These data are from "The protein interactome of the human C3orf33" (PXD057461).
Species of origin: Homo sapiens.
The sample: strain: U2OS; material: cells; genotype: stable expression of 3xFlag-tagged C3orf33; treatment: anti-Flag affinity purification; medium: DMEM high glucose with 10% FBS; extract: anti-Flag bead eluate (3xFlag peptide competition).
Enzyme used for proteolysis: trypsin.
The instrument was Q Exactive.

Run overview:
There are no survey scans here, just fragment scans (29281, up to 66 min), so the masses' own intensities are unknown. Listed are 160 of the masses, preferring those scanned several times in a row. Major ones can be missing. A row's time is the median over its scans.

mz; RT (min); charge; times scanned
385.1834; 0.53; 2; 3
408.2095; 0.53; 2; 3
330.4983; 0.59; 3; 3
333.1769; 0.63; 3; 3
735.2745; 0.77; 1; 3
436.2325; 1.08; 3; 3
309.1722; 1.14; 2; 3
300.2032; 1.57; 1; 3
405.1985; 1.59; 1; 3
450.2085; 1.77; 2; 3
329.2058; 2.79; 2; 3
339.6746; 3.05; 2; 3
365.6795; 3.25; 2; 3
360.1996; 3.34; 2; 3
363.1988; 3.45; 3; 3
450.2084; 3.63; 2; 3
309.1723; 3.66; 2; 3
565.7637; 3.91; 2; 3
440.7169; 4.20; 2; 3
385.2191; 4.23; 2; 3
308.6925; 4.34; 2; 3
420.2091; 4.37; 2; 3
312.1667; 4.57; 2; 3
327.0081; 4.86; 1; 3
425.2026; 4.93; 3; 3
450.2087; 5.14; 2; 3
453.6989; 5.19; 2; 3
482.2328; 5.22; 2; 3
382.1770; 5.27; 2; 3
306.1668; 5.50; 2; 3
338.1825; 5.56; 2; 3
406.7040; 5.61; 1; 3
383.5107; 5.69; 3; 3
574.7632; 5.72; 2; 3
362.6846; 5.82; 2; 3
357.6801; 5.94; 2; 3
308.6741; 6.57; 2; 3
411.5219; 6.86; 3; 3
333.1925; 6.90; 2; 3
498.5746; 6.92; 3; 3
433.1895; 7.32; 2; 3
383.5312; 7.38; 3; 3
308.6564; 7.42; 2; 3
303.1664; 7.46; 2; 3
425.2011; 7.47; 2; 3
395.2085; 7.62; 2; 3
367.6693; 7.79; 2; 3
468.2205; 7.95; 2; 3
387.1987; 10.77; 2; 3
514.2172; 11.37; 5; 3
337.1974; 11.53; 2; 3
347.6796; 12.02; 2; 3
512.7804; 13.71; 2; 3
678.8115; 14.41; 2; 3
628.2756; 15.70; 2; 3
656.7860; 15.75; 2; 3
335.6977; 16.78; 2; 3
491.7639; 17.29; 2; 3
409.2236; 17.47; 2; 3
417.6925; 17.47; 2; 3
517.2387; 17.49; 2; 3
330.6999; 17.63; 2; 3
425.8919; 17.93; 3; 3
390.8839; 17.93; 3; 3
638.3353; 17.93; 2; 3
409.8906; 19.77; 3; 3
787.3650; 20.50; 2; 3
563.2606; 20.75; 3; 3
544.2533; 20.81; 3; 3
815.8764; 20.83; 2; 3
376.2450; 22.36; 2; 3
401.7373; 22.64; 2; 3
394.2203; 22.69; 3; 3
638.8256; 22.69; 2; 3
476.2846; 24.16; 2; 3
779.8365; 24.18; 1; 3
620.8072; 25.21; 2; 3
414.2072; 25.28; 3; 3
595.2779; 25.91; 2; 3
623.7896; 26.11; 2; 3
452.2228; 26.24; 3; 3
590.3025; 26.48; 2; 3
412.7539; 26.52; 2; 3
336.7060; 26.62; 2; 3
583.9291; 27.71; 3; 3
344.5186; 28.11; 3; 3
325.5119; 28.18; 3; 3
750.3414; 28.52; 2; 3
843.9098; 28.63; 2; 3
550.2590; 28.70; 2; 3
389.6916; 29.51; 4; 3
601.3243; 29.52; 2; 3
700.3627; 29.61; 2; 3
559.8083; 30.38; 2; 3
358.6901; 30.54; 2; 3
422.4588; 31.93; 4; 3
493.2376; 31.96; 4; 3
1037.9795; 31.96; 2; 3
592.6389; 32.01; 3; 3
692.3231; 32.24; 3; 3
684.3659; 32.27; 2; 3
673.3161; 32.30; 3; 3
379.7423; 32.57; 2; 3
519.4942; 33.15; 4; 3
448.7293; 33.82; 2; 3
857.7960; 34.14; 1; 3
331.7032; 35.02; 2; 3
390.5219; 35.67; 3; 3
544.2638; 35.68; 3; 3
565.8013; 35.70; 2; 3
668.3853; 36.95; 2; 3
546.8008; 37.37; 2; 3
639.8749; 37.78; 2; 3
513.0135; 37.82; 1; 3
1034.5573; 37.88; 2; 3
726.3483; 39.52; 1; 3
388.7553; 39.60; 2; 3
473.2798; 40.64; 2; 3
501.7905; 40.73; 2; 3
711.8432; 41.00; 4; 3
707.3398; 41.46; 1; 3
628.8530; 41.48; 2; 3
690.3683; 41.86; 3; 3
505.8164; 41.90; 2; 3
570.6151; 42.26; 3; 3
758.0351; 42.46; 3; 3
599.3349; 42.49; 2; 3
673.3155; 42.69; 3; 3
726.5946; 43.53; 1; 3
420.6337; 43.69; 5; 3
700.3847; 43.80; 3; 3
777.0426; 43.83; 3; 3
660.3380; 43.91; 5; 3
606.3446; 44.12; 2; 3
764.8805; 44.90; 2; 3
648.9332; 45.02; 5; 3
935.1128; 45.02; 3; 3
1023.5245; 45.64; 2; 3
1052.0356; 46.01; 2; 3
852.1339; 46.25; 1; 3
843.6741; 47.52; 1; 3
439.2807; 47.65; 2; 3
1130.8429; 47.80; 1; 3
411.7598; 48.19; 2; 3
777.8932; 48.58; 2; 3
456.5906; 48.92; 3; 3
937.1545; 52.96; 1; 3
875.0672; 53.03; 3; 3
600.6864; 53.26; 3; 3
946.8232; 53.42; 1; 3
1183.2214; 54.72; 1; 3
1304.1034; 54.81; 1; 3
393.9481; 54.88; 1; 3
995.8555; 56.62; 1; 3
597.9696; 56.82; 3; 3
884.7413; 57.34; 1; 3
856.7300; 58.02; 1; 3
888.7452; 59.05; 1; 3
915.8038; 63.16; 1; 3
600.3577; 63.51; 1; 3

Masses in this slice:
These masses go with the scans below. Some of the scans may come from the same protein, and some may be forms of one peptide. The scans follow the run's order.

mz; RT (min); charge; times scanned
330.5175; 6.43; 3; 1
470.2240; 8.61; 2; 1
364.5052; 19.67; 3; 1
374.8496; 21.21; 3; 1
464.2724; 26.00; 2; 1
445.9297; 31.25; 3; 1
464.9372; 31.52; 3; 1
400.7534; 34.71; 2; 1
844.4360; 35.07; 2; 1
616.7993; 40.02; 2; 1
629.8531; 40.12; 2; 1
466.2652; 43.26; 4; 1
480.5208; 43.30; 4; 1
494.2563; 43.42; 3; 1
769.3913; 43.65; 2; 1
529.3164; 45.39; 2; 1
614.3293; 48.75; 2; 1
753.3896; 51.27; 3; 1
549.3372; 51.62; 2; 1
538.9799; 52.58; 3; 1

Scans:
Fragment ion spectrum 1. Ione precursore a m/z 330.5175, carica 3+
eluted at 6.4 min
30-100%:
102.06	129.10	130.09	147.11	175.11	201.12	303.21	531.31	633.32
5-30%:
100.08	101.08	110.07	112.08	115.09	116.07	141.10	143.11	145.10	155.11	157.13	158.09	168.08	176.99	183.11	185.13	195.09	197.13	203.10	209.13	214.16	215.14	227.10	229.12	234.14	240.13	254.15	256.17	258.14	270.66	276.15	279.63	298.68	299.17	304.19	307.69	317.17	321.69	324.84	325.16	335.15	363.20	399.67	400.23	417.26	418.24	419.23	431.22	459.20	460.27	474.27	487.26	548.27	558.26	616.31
Peptide candidates:
  KDISENKR 98%
Protein: Heat shock cognate 71 kDa protein (HSPA8, P11142)
Matched peaks: 158.09 [y1-NH3]; 209.13 [y3²⁺]; 227.10 [b2-NH3]; 303.21 [y2]; 317.17 [y5²⁺]; 324.84 [prec-NH3³⁺]; 400.23 [y3-NH3]; 417.26 [y3]; 431.22 [y7²⁺]; 616.31 [y5-NH3]; 633.32 [y5]

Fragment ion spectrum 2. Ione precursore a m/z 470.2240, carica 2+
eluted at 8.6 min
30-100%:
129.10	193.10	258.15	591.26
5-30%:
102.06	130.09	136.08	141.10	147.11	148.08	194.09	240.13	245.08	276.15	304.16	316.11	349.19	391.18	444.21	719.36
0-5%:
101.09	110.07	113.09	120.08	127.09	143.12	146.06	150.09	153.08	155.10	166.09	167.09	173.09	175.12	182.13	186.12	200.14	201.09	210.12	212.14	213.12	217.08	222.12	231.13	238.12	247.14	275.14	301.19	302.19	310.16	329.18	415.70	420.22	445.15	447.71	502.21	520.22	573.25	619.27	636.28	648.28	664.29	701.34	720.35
Peptide candidates:
  (+57.02)-YKAEDEK 90%
Protein: Heat shock cognate 71 kDa protein (HSPA8, P11142)
Matched peaks: 102.06 [immonium E]; 129.10 [y1-H2O]; 130.09 [y1-NH3]; 136.08 [immonium Y]; 173.09 [internal-AE-CO]; 193.10 [a1]; 200.14 [internal-KA]; 201.09 [internal-AE]; 217.08 [internal-ED-CO]; 245.08 [internal-ED]; 258.15 [y2-H2O]; 275.14 [b4²⁺]; 276.15 [y2]; 316.11 [internal-AED]; 329.18 [internal-KAE]; 349.19 [b2]; 391.18 [y3]; 420.22 [b3]; 444.21 [internal-KAED]; 502.21 [y4-H2O]; 520.22 [y4]; 573.25 [y5-H2O]; 591.26 [y5]; 664.29 [b5]; 719.36 [y6]

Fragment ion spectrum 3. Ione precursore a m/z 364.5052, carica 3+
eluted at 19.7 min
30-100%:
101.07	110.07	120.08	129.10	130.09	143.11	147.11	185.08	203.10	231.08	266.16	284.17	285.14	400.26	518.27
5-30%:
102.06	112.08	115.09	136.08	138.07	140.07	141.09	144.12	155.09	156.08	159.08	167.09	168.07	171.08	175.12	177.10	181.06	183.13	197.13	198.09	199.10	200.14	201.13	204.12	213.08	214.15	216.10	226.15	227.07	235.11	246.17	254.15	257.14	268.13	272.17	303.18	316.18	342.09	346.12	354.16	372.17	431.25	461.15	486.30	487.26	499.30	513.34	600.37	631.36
Peptide candidates:
  TEDDLSFHK 99%
Protein: Tyrosine-protein kinase Fyn (FYN, P06241)
Matched peaks: 102.06 [immonium E]; 120.08 [immonium F]; 130.09 [y1-NH3]; 147.11 [y1]; 266.16 [y2-H2O]; 284.17 [y2]; 316.18 [y5²⁺]; 346.12 [b3]; 354.16 [internal-SFH-H2O]; 372.17 [internal-SFH]; 461.15 [b4]; 518.27 [y4]; 631.36 [y5]

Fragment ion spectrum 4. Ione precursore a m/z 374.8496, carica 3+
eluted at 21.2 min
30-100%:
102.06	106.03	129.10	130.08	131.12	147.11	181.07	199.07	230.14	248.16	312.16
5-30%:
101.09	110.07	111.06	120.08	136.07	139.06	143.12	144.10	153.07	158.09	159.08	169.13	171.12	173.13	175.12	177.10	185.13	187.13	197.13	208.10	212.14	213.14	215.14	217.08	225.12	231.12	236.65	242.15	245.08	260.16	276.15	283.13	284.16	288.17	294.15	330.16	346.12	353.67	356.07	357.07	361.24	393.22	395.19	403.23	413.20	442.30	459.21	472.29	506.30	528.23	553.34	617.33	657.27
Peptide candidates: no confident match

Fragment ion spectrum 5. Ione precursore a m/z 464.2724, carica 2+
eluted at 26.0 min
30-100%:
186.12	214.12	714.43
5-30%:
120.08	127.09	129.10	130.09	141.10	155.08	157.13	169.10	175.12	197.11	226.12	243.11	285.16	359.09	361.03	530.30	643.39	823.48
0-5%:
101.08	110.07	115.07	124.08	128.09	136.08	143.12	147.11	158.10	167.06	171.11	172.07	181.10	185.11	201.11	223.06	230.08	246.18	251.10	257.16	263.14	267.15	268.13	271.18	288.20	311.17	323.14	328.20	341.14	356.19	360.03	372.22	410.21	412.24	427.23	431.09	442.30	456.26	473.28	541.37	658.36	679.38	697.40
Peptide candidates:
  NVALGNAIR 99%
Protein: Importin-4 (IPO4, Q8TEX9)
Matched peaks: 143.12 [internal-VA-CO]; 171.11 [internal-VA]; 172.07 [internal-GN]; 175.12 [y1]; 186.12 [a2]; 214.12 [b2]; 243.11 [internal-GNA]; 257.16 [a3]; 267.15 [b3-H2O]; 268.13 [b3-NH3]; 271.18 [y2-NH3]; 285.16 [b3]; 288.20 [y2]; 356.19 [internal-ALGN]; 456.26 [y4-NH3]; 473.28 [y4]; 530.30 [y5]; 643.39 [y6]; 697.40 [y7-NH3]; 714.43 [y7]

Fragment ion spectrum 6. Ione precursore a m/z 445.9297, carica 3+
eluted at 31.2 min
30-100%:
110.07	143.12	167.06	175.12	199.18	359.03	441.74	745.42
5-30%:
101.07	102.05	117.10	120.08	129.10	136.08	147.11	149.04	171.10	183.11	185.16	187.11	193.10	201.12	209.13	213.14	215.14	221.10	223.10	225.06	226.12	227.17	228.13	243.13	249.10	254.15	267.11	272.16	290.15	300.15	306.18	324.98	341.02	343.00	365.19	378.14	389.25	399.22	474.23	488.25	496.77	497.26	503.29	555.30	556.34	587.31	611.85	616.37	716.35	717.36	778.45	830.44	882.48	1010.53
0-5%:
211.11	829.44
Peptide candidates:
  LLVQHEINTLR 99%
Protein: E3 SUMO-protein ligase RanBP2 (RANBP2, P49792) (or a close relative)
Matched peaks: 101.07 [immonium Q]; 102.05 [immonium E]; 110.07 [immonium H]; 175.12 [y1]; 199.18 [a2]; 365.19 [internal-VQH]; 389.25 [y3]; 441.74 [y7²⁺]; 496.77 [y8-H2O²⁺]; 497.26 [y8-NH3²⁺]; 503.29 [y4]; 555.30 [y9²⁺]; 611.85 [y10²⁺]; 616.37 [y5]; 745.42 [y6]; 882.48 [y7]; 1010.53 [y8]

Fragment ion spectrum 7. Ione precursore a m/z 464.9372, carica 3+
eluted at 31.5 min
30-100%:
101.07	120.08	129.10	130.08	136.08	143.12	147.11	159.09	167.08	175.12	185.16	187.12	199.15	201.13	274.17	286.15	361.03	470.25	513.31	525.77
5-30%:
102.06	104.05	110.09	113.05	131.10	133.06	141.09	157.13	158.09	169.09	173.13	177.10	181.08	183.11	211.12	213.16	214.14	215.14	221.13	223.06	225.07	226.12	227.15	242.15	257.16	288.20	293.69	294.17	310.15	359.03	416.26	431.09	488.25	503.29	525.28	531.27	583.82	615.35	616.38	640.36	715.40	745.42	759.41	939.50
Compared with scan 6, the neutral mass is about 57.02 Da heavier. Recurring here: scan 6's y1, y4, y5 and y6. Moved by the same mass, divided by the ion's charge: scan 6's y7 to 939.50, y7²⁺ to 470.25, y9²⁺ to 583.82, y10²⁺ to 640.36.
Peptide candidates:
  LLVQH(+57.02)EINTLR 75%
Protein: E3 SUMO-protein ligase RanBP2 (RANBP2, P49792) (or a close relative), if the peptide is right
Matched peaks: 101.07 [immonium Q]; 102.06 [immonium E]; 158.09 [y1-NH3]; 175.12 [y1]; 288.20 [y2]; 470.25 [y7²⁺]; 503.29 [y4]; 525.28 [y8-H2O²⁺]; 525.77 [y8-NH3²⁺]; 583.82 [y9²⁺]; 616.38 [y5]; 640.36 [y10²⁺]; 745.42 [y6]; 759.41 [b6-H2O]; 939.50 [y7]

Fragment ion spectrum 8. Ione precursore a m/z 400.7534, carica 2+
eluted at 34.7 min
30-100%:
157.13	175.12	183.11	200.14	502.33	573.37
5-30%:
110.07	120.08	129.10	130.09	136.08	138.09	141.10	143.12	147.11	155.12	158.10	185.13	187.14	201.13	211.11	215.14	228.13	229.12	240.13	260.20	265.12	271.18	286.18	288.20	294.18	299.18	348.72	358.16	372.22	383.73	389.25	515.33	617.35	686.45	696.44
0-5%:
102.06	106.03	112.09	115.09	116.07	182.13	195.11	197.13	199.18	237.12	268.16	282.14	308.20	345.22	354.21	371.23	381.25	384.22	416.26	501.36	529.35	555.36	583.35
Peptide candidates:
  NLAITLR 99%
Protein: Formin-like protein 2 (FMNL2, Q96PY5) (or a close relative)
Matched peaks: 112.09 [immonium R-NH3]; 157.13 [internal-LA-CO]; 175.12 [y1]; 185.13 [internal-LA]; 187.14 [internal-IT-CO]; 197.13 [internal-IT-H2O]; 200.14 [a2]; 211.11 [b2-NH3]; 215.14 [internal-IT]; 228.13 [b2]; 268.16 [internal-AIT-H2O]; 271.18 [a3]; 282.14 [b3-NH3]; 286.18 [internal-AIT]; 288.20 [y2]; 372.22 [y3-NH3]; 389.25 [y3]; 502.33 [y4]; 555.36 [y5-H2O]; 573.37 [y5]; 686.45 [y6]

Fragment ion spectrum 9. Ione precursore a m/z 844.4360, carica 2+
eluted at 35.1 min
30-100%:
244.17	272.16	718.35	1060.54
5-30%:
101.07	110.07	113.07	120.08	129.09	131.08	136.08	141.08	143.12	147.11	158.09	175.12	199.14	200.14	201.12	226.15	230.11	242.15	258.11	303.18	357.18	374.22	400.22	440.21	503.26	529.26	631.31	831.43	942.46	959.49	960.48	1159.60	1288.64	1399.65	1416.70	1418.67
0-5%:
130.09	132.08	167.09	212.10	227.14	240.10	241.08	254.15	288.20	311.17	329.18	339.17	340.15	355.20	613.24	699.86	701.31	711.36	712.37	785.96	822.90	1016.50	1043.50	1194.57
Peptide candidates:
  (+57.02)-TLQEVTQLSQEAQR 70%
Protein: Trifunctional enzyme subunit alpha, mitochondrial (HADHA, P40939), if the peptide is right
Matched peaks: 101.07 [immonium Q]; 131.08 [a1]; 158.09 [y1-NH3]; 175.12 [y1]; 201.12 [internal-VT]; 212.10 [internal-TQ-H2O]; 230.11 [internal-TQ]; 240.10 [internal-QE-H2O]; 242.15 [internal-LQ]; 244.17 [a2]; 254.15 [b2-H2O]; 258.11 [internal-QE]; 272.16 [b2]; 303.18 [y2]; 311.17 [internal-VTQ-H2O]; 329.18 [internal-VTQ]; 339.17 [internal-QEV-H2O]; 357.18 [internal-QEV]; 374.22 [y3]; 400.22 [b3]; 503.26 [y4]; 529.26 [b4]; 631.31 [y5]; 699.86 [y12-H2O²⁺]; 711.36 [b6-H2O]; 718.35 [y6]; 831.43 [y7]; 942.46 [y8-NH3]; 959.49 [y8]; 1043.50 [y9-NH3]; 1060.54 [y9]; 1159.60 [y10]; 1288.64 [y11]; 1416.70 [y12]

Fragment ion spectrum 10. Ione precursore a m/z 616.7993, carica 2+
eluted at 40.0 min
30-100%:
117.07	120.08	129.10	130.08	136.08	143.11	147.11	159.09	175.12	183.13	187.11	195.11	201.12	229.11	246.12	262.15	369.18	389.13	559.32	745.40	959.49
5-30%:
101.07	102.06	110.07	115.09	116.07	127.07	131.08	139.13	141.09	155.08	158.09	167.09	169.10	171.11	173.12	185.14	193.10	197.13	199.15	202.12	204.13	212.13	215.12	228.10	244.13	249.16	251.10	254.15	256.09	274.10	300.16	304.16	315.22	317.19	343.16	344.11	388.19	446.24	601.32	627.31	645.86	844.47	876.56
Peptide candidates:
  (+57.02)-SEDVWLEAAR 60%
  SE(+57.02)DVWLEAAR 15%
Protein: Pre-mRNA-processing factor 6 (PRPF6, O94906), if the peptide is right
Matched peaks (top candidate): 102.06 [immonium E]; 117.07 [a1]; 158.09 [y1-NH3]; 175.12 [y1]; 256.09 [b2-H2O]; 274.10 [b2]; 317.19 [y3]; 389.13 [b3]; 446.24 [y4]; 559.32 [y5]; 745.40 [y6]; 844.47 [y7]; 959.49 [y8]

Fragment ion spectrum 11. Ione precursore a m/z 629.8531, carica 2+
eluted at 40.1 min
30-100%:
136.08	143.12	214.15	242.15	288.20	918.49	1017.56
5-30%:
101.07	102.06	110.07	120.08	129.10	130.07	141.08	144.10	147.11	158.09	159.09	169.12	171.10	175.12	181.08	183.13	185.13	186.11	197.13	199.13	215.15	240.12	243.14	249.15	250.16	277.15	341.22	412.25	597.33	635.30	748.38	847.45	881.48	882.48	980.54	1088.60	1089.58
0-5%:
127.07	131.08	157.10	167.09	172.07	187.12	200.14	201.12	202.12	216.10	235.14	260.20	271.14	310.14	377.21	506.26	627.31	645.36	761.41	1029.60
Peptide candidates:
  (+57.02)-IAVAVLEETTR 80%
Protein: E3 SUMO-protein ligase RanBP2 (RANBP2, P49792) (or a close relative), if the peptide is right
Matched peaks: 102.06 [immonium E]; 143.12 [a1]; 158.09 [y1-NH3]; 175.12 [y1]; 214.15 [a2]; 242.15 [b2]; 341.22 [b3]; 377.21 [y3]; 412.25 [b4]; 506.26 [y4]; 635.30 [y5]; 748.38 [y6]; 847.45 [y7]; 882.48 [b8]; 918.49 [y8]; 1017.56 [y9]; 1088.60 [y10]

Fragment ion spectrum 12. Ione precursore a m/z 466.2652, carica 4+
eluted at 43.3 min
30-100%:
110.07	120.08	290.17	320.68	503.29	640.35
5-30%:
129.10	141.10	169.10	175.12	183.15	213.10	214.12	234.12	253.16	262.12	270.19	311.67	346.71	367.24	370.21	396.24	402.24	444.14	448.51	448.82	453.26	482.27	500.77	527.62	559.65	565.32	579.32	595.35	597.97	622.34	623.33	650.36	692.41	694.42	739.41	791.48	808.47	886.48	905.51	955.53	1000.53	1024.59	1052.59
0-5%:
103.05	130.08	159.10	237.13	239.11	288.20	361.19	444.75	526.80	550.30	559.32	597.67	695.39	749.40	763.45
Peptide candidates:
  APIRPDIVNFVHTNLR 99%
Protein: Large ribosomal subunit protein uL4 (RPL4, P36578)
Matched peaks: 110.07 [immonium H]; 120.08 [immonium F]; 141.10 [a2]; 169.10 [b2]; 175.12 [y1]; 214.12 [y5³⁺]; 234.12 [internal-NF-CO]; 237.13 [internal-VH]; 239.11 [internal-HT]; 262.12 [internal-NF]; 270.19 [y2-H2O]; 288.20 [y2]; 311.67 [y5-H2O²⁺]; 320.68 [y5²⁺]; 361.19 [internal-VNF]; 367.24 [internal-PIR]; 370.21 [y6²⁺]; 402.24 [y3]; 448.51 [y15⁴⁺]; 482.27 [internal-IRPD]; 500.77 [y8²⁺]; 503.29 [y4]; 527.62 [y13³⁺]; 550.30 [y9²⁺]; 565.32 [y14³⁺]; 579.32 [internal-PIRPD]; 597.67 [y15³⁺]; 622.34 [y5-H2O]; 623.33 [y5-NH3]; 640.35 [y5]; 650.36 [b6]; 692.41 [internal-PIRPDI]; 739.41 [y6]; 763.45 [b7]; 886.48 [y7]; 1000.53 [y8]

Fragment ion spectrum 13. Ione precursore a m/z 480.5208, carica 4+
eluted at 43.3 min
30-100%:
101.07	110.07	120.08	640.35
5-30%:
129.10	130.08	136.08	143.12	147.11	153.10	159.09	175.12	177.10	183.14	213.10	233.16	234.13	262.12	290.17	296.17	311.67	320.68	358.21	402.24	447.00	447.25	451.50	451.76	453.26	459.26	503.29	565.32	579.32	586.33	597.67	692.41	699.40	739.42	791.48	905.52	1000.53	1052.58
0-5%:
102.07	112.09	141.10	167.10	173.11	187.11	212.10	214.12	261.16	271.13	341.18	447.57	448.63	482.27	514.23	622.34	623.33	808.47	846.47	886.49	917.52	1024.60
Relative to scan 12, the neutral mass is about 57.02 Da heavier. Recurring here: that scan's y5, y5²⁺, y5³⁺, y6, y7, y8, y14³⁺ and y15³⁺.
Peptide candidates:
  (+57.02)-APIRPDIVNFVHTNLR 85%
Protein: Large ribosomal subunit protein uL4 (RPL4, P36578)
Matched peaks: 101.07 [a1]; 110.07 [immonium H]; 112.09 [immonium R-NH3]; 120.08 [immonium F]; 175.12 [y1]; 214.12 [y5³⁺]; 262.12 [internal-NF]; 296.17 [y7³⁺]; 311.67 [y5-H2O²⁺]; 320.68 [y5²⁺]; 402.24 [y3]; 451.76 [b8-NH3²⁺]; 482.27 [internal-IRPD]; 503.29 [y4]; 565.32 [y14³⁺]; 579.32 [internal-PIRPD]; 597.67 [y15³⁺]; 622.34 [y5-H2O]; 640.35 [y5]; 692.41 [internal-PIRPDI]; 739.42 [y6]; 886.49 [y7]; 1000.53 [y8]

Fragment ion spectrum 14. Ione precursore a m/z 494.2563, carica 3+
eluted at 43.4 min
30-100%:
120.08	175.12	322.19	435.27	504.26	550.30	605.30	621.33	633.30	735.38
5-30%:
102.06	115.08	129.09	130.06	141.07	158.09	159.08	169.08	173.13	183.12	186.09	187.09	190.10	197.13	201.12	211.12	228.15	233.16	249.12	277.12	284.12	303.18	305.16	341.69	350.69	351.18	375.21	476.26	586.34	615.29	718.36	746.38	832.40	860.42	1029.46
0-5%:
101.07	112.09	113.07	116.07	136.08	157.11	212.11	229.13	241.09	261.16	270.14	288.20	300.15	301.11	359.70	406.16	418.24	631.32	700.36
Peptide candidates:
  ARFEELNADLFR 99%
Protein: Heat shock cognate 71 kDa protein (HSPA8, P11142) (or a close relative)
Matched peaks: 102.06 [immonium E]; 112.09 [immonium R-NH3]; 120.08 [immonium F]; 158.09 [y1-NH3]; 175.12 [y1]; 211.12 [b2-NH3]; 228.15 [b2]; 233.16 [internal-LF-CO]; 249.12 [internal-FE-CO]; 261.16 [internal-LF]; 277.12 [internal-FE]; 300.15 [internal-ADL]; 301.11 [internal-NAD]; 305.16 [y2-NH3]; 322.19 [y2]; 375.21 [b3]; 406.16 [internal-FEE]; 418.24 [y3-NH3]; 435.27 [y3]; 476.26 [a4]; 504.26 [b4]; 550.30 [y4]; 605.30 [a5]; 615.29 [b5-H2O]; 621.33 [y5]; 633.30 [b5]; 735.38 [y6]; 746.38 [b6]; 860.42 [b7]; 1029.46 [b9-NH3]

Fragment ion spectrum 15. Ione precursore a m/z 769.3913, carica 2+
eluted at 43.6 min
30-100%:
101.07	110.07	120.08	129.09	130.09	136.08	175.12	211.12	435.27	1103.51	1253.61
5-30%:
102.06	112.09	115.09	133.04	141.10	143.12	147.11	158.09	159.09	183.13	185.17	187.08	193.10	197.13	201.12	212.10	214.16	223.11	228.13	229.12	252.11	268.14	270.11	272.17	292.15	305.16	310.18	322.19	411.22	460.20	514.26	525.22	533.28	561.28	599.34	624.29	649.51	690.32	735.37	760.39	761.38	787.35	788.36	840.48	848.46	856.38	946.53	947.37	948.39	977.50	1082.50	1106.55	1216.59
Against scan 14, this peptide measures about 57.02 Da heavier. Shared peaks include that scan's y1, y2, y3 and y6. Shifted by that mass: that scan's b4 to 561.28, b5 to 690.32.
Peptide candidates:
  (+57.02)-ARFEELNADLFR 70%
Protein: Heat shock cognate 71 kDa protein (HSPA8, P11142) (or a close relative), if the peptide is right
Matched peaks: 101.07 [a1]; 102.06 [immonium E]; 112.09 [immonium R-NH3]; 120.08 [immonium F]; 158.09 [y1-NH3]; 175.12 [y1]; 201.12 [internal-DL-CO]; 228.13 [internal-LN]; 229.12 [internal-DL]; 268.14 [b2-NH3]; 305.16 [y2-NH3]; 322.19 [y2]; 435.27 [y3]; 533.28 [y4-NH3]; 561.28 [b4]; 690.32 [b5]; 735.37 [y6]; 760.39 [prec-H2O²⁺]; 848.46 [y7]; 977.50 [y8]; 1103.51 [b9]; 1106.55 [y9]; 1216.59 [b10]; 1253.61 [y10]

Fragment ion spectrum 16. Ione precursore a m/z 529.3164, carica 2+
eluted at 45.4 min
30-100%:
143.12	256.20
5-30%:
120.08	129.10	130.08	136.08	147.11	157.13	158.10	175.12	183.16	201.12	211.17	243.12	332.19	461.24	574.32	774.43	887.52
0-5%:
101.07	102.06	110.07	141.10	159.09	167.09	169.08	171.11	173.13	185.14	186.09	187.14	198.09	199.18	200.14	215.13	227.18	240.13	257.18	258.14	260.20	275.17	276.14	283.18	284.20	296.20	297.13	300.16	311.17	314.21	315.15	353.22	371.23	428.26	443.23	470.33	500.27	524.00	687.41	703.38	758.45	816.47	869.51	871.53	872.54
Peptide candidates:
  (+57.02)-ILSLLEGQK 90%
Protein: Aldehyde dehydrogenase family 3 member A2 (ALDH3A2, P51648)
Matched peaks: 101.07 [immonium Q]; 102.06 [immonium E]; 143.12 [a1]; 147.11 [y1]; 171.11 [b1]; 186.09 [internal-GQ]; 199.18 [internal-LL-CO]; 227.18 [internal-LL]; 256.20 [a2]; 258.14 [y2-NH3]; 275.17 [y2]; 284.20 [b2]; 296.20 [internal-LSL-H2O]; 300.16 [internal-LEG]; 314.21 [internal-LSL]; 332.19 [y3]; 353.22 [b3-H2O]; 371.23 [b3]; 443.23 [y4-H2O]; 461.24 [y4]; 574.32 [y5]; 687.41 [y6]; 774.43 [y7]; 869.51 [y8-H2O]; 887.52 [y8]

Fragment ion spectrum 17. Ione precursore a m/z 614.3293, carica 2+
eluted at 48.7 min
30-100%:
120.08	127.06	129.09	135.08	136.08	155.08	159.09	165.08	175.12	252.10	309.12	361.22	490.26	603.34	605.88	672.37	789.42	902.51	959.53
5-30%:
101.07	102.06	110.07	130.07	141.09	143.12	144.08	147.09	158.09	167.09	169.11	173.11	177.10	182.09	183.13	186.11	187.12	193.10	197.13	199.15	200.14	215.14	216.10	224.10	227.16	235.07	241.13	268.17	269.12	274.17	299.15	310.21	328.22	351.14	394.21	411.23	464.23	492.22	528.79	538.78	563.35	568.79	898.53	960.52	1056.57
Peptide candidates:
  (+57.02)-NPGLWLESVR 35%
Protein: Pre-mRNA-processing factor 6 (PRPF6, O94906), if the peptide is right
Matched peaks: 102.06 [immonium E]; 144.08 [a1]; 155.08 [internal-PG]; 158.09 [y1-NH3]; 159.09 [immonium W]; 175.12 [y1]; 241.13 [a2]; 252.10 [b2-NH3]; 268.17 [internal-PGL]; 269.12 [b2]; 309.12 [b3-NH3]; 361.22 [y3]; 490.26 [y4]; 528.79 [y9²⁺]; 603.34 [y5]; 789.42 [y6]; 902.51 [y7]; 959.53 [y8]; 1056.57 [y9]

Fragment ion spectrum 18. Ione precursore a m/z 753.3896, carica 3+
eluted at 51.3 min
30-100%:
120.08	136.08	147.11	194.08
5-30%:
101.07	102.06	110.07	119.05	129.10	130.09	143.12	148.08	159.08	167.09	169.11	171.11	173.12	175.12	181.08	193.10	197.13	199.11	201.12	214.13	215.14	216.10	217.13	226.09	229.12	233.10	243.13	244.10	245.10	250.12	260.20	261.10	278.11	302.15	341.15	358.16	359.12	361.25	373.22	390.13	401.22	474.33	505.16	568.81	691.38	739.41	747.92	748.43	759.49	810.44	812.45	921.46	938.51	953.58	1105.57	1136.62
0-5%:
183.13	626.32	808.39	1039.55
Peptide candidates:
  YNEDLELEDAIH(+57.02)TAILTLK 90%
Protein: Proteasome subunit alpha type-2 (PSMA2, P25787)
Matched peaks: 102.06 [immonium E]; 110.07 [immonium H]; 130.09 [y1-NH3]; 136.08 [immonium Y]; 250.12 [a2]; 260.20 [y2]; 278.11 [b2]; 358.16 [internal-EDL]; 359.12 [internal-NED]; 361.25 [y3]; 390.13 [b3-NH3]; 474.33 [y4]; 505.16 [b4-NH3]; 691.38 [y12²⁺]; 739.41 [y13-NH3²⁺]; 747.92 [y13²⁺]; 759.49 [y7]; 812.45 [y14²⁺]; 953.58 [y8]; 1039.55 [y18-NH3²⁺]

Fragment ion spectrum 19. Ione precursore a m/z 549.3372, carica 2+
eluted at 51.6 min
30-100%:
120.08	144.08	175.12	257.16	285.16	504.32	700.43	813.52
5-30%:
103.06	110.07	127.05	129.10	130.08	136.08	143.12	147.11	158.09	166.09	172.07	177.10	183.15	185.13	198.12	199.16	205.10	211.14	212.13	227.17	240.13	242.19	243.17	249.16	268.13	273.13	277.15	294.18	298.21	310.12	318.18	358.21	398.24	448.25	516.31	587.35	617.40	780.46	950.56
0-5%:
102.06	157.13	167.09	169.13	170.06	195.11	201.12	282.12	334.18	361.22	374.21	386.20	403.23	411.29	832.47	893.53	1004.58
Peptide candidates:
  (+57.02)-NIIIALIDR 85%
Protein: Vacuolar protein sorting-associated protein 35 (VPS35, Q96QK1)
Matched peaks: 144.08 [a1]; 157.13 [internal-IA-CO]; 158.09 [y1-NH3]; 172.07 [b1]; 175.12 [y1]; 185.13 [internal-IA]; 227.17 [internal-II]; 257.16 [a2]; 268.13 [b2-NH3]; 285.16 [b2]; 294.18 [y5²⁺]; 298.21 [internal-IIA]; 386.20 [y3-NH3]; 398.24 [b3]; 403.23 [y3]; 411.29 [internal-IIIA]; 516.31 [y4]; 587.35 [y5]; 700.43 [y6]; 813.52 [y7]

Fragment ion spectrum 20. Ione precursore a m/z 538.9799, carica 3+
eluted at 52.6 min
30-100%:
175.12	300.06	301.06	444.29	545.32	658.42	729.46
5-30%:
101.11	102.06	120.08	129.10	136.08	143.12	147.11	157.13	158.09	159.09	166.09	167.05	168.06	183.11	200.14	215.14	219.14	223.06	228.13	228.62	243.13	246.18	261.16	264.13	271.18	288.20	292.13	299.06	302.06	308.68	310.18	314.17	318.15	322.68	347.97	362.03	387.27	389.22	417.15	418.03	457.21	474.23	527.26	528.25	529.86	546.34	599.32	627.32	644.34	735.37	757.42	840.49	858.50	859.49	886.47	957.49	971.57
Peptide candidates:
  QVVM(+15.99)AVLEALTGVLR 99%
Protein: Importin-4 (IPO4, Q8TEX9)
Matched peaks: 102.06 [immonium E]; 158.09 [y1-NH3]; 175.12 [y1]; 200.14 [a2]; 228.13 [b2]; 271.18 [y2-NH3]; 288.20 [y2]; 310.18 [b3-NH3]; 314.17 [internal-LEA]; 318.15 [internal-VM(+15.99)A]; 387.27 [y3]; 444.29 [y4]; 457.21 [b4-NH3]; 474.23 [b4]; 527.26 [b5-H2O]; 528.25 [b5-NH3]; 627.32 [b6-NH3]; 644.34 [b6]; 658.42 [y6]; 729.46 [y7]; 757.42 [b7]; 840.49 [y8-H2O]; 858.50 [y8]; 886.47 [b8]; 957.49 [b9]; 971.57 [y9]

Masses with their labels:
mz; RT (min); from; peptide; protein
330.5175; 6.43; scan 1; KDISENKR; HSPA8
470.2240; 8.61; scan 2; (+57.02)-YKAEDEK; HSPA8
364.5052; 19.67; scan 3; TEDDLSFHK; FYN
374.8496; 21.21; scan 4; no label; -
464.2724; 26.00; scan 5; NVALGNAIR; IPO4
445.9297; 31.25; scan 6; LLVQHEINTLR; RANBP2 (or a close relative)
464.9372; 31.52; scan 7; LLVQH(+57.02)EINTLR (uncertain); RANBP2 (or a close relative), if the peptide is right
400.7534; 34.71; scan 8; NLAITLR; FMNL2 (or a close relative)
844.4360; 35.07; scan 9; (+57.02)-TLQEVTQLSQEAQR (uncertain); HADHA, if the peptide is right
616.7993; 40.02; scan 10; (+57.02)-SEDVWLEAAR (uncertain); PRPF6, if the peptide is right
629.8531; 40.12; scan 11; (+57.02)-IAVAVLEETTR (uncertain); RANBP2 (or a close relative), if the peptide is right
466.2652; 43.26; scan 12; APIRPDIVNFVHTNLR; RPL4
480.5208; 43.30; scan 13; (+57.02)-APIRPDIVNFVHTNLR; RPL4
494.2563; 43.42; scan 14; ARFEELNADLFR; HSPA8 (or a close relative)
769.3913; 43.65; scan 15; (+57.02)-ARFEELNADLFR (uncertain); HSPA8 (or a close relative), if the peptide is right
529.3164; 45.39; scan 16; (+57.02)-ILSLLEGQK; ALDH3A2
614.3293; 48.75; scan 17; (+57.02)-NPGLWLESVR (only a guess); PRPF6, if the peptide is right
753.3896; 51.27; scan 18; YNEDLELEDAIH(+57.02)TAILTLK; PSMA2
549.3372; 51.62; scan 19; (+57.02)-NIIIALIDR; VPS35
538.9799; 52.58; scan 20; QVVM(+15.99)AVLEALTGVLR; IPO4

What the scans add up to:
- Scans 1, 2 and 14: 3 peptides of Heat shock cognate 71 kDa protein (HSPA8, P11142). These scans cover residues 251-258, 300-311 and 525-531 of its 646 residues. 1 of the peptides could also come from a close relative. Scan 15 may belong here too.
- Scans 5 and 20: 2 peptides of Importin-4 (IPO4, Q8TEX9). These scans cover residues 256-264 and 766-780 of its 1081 residues.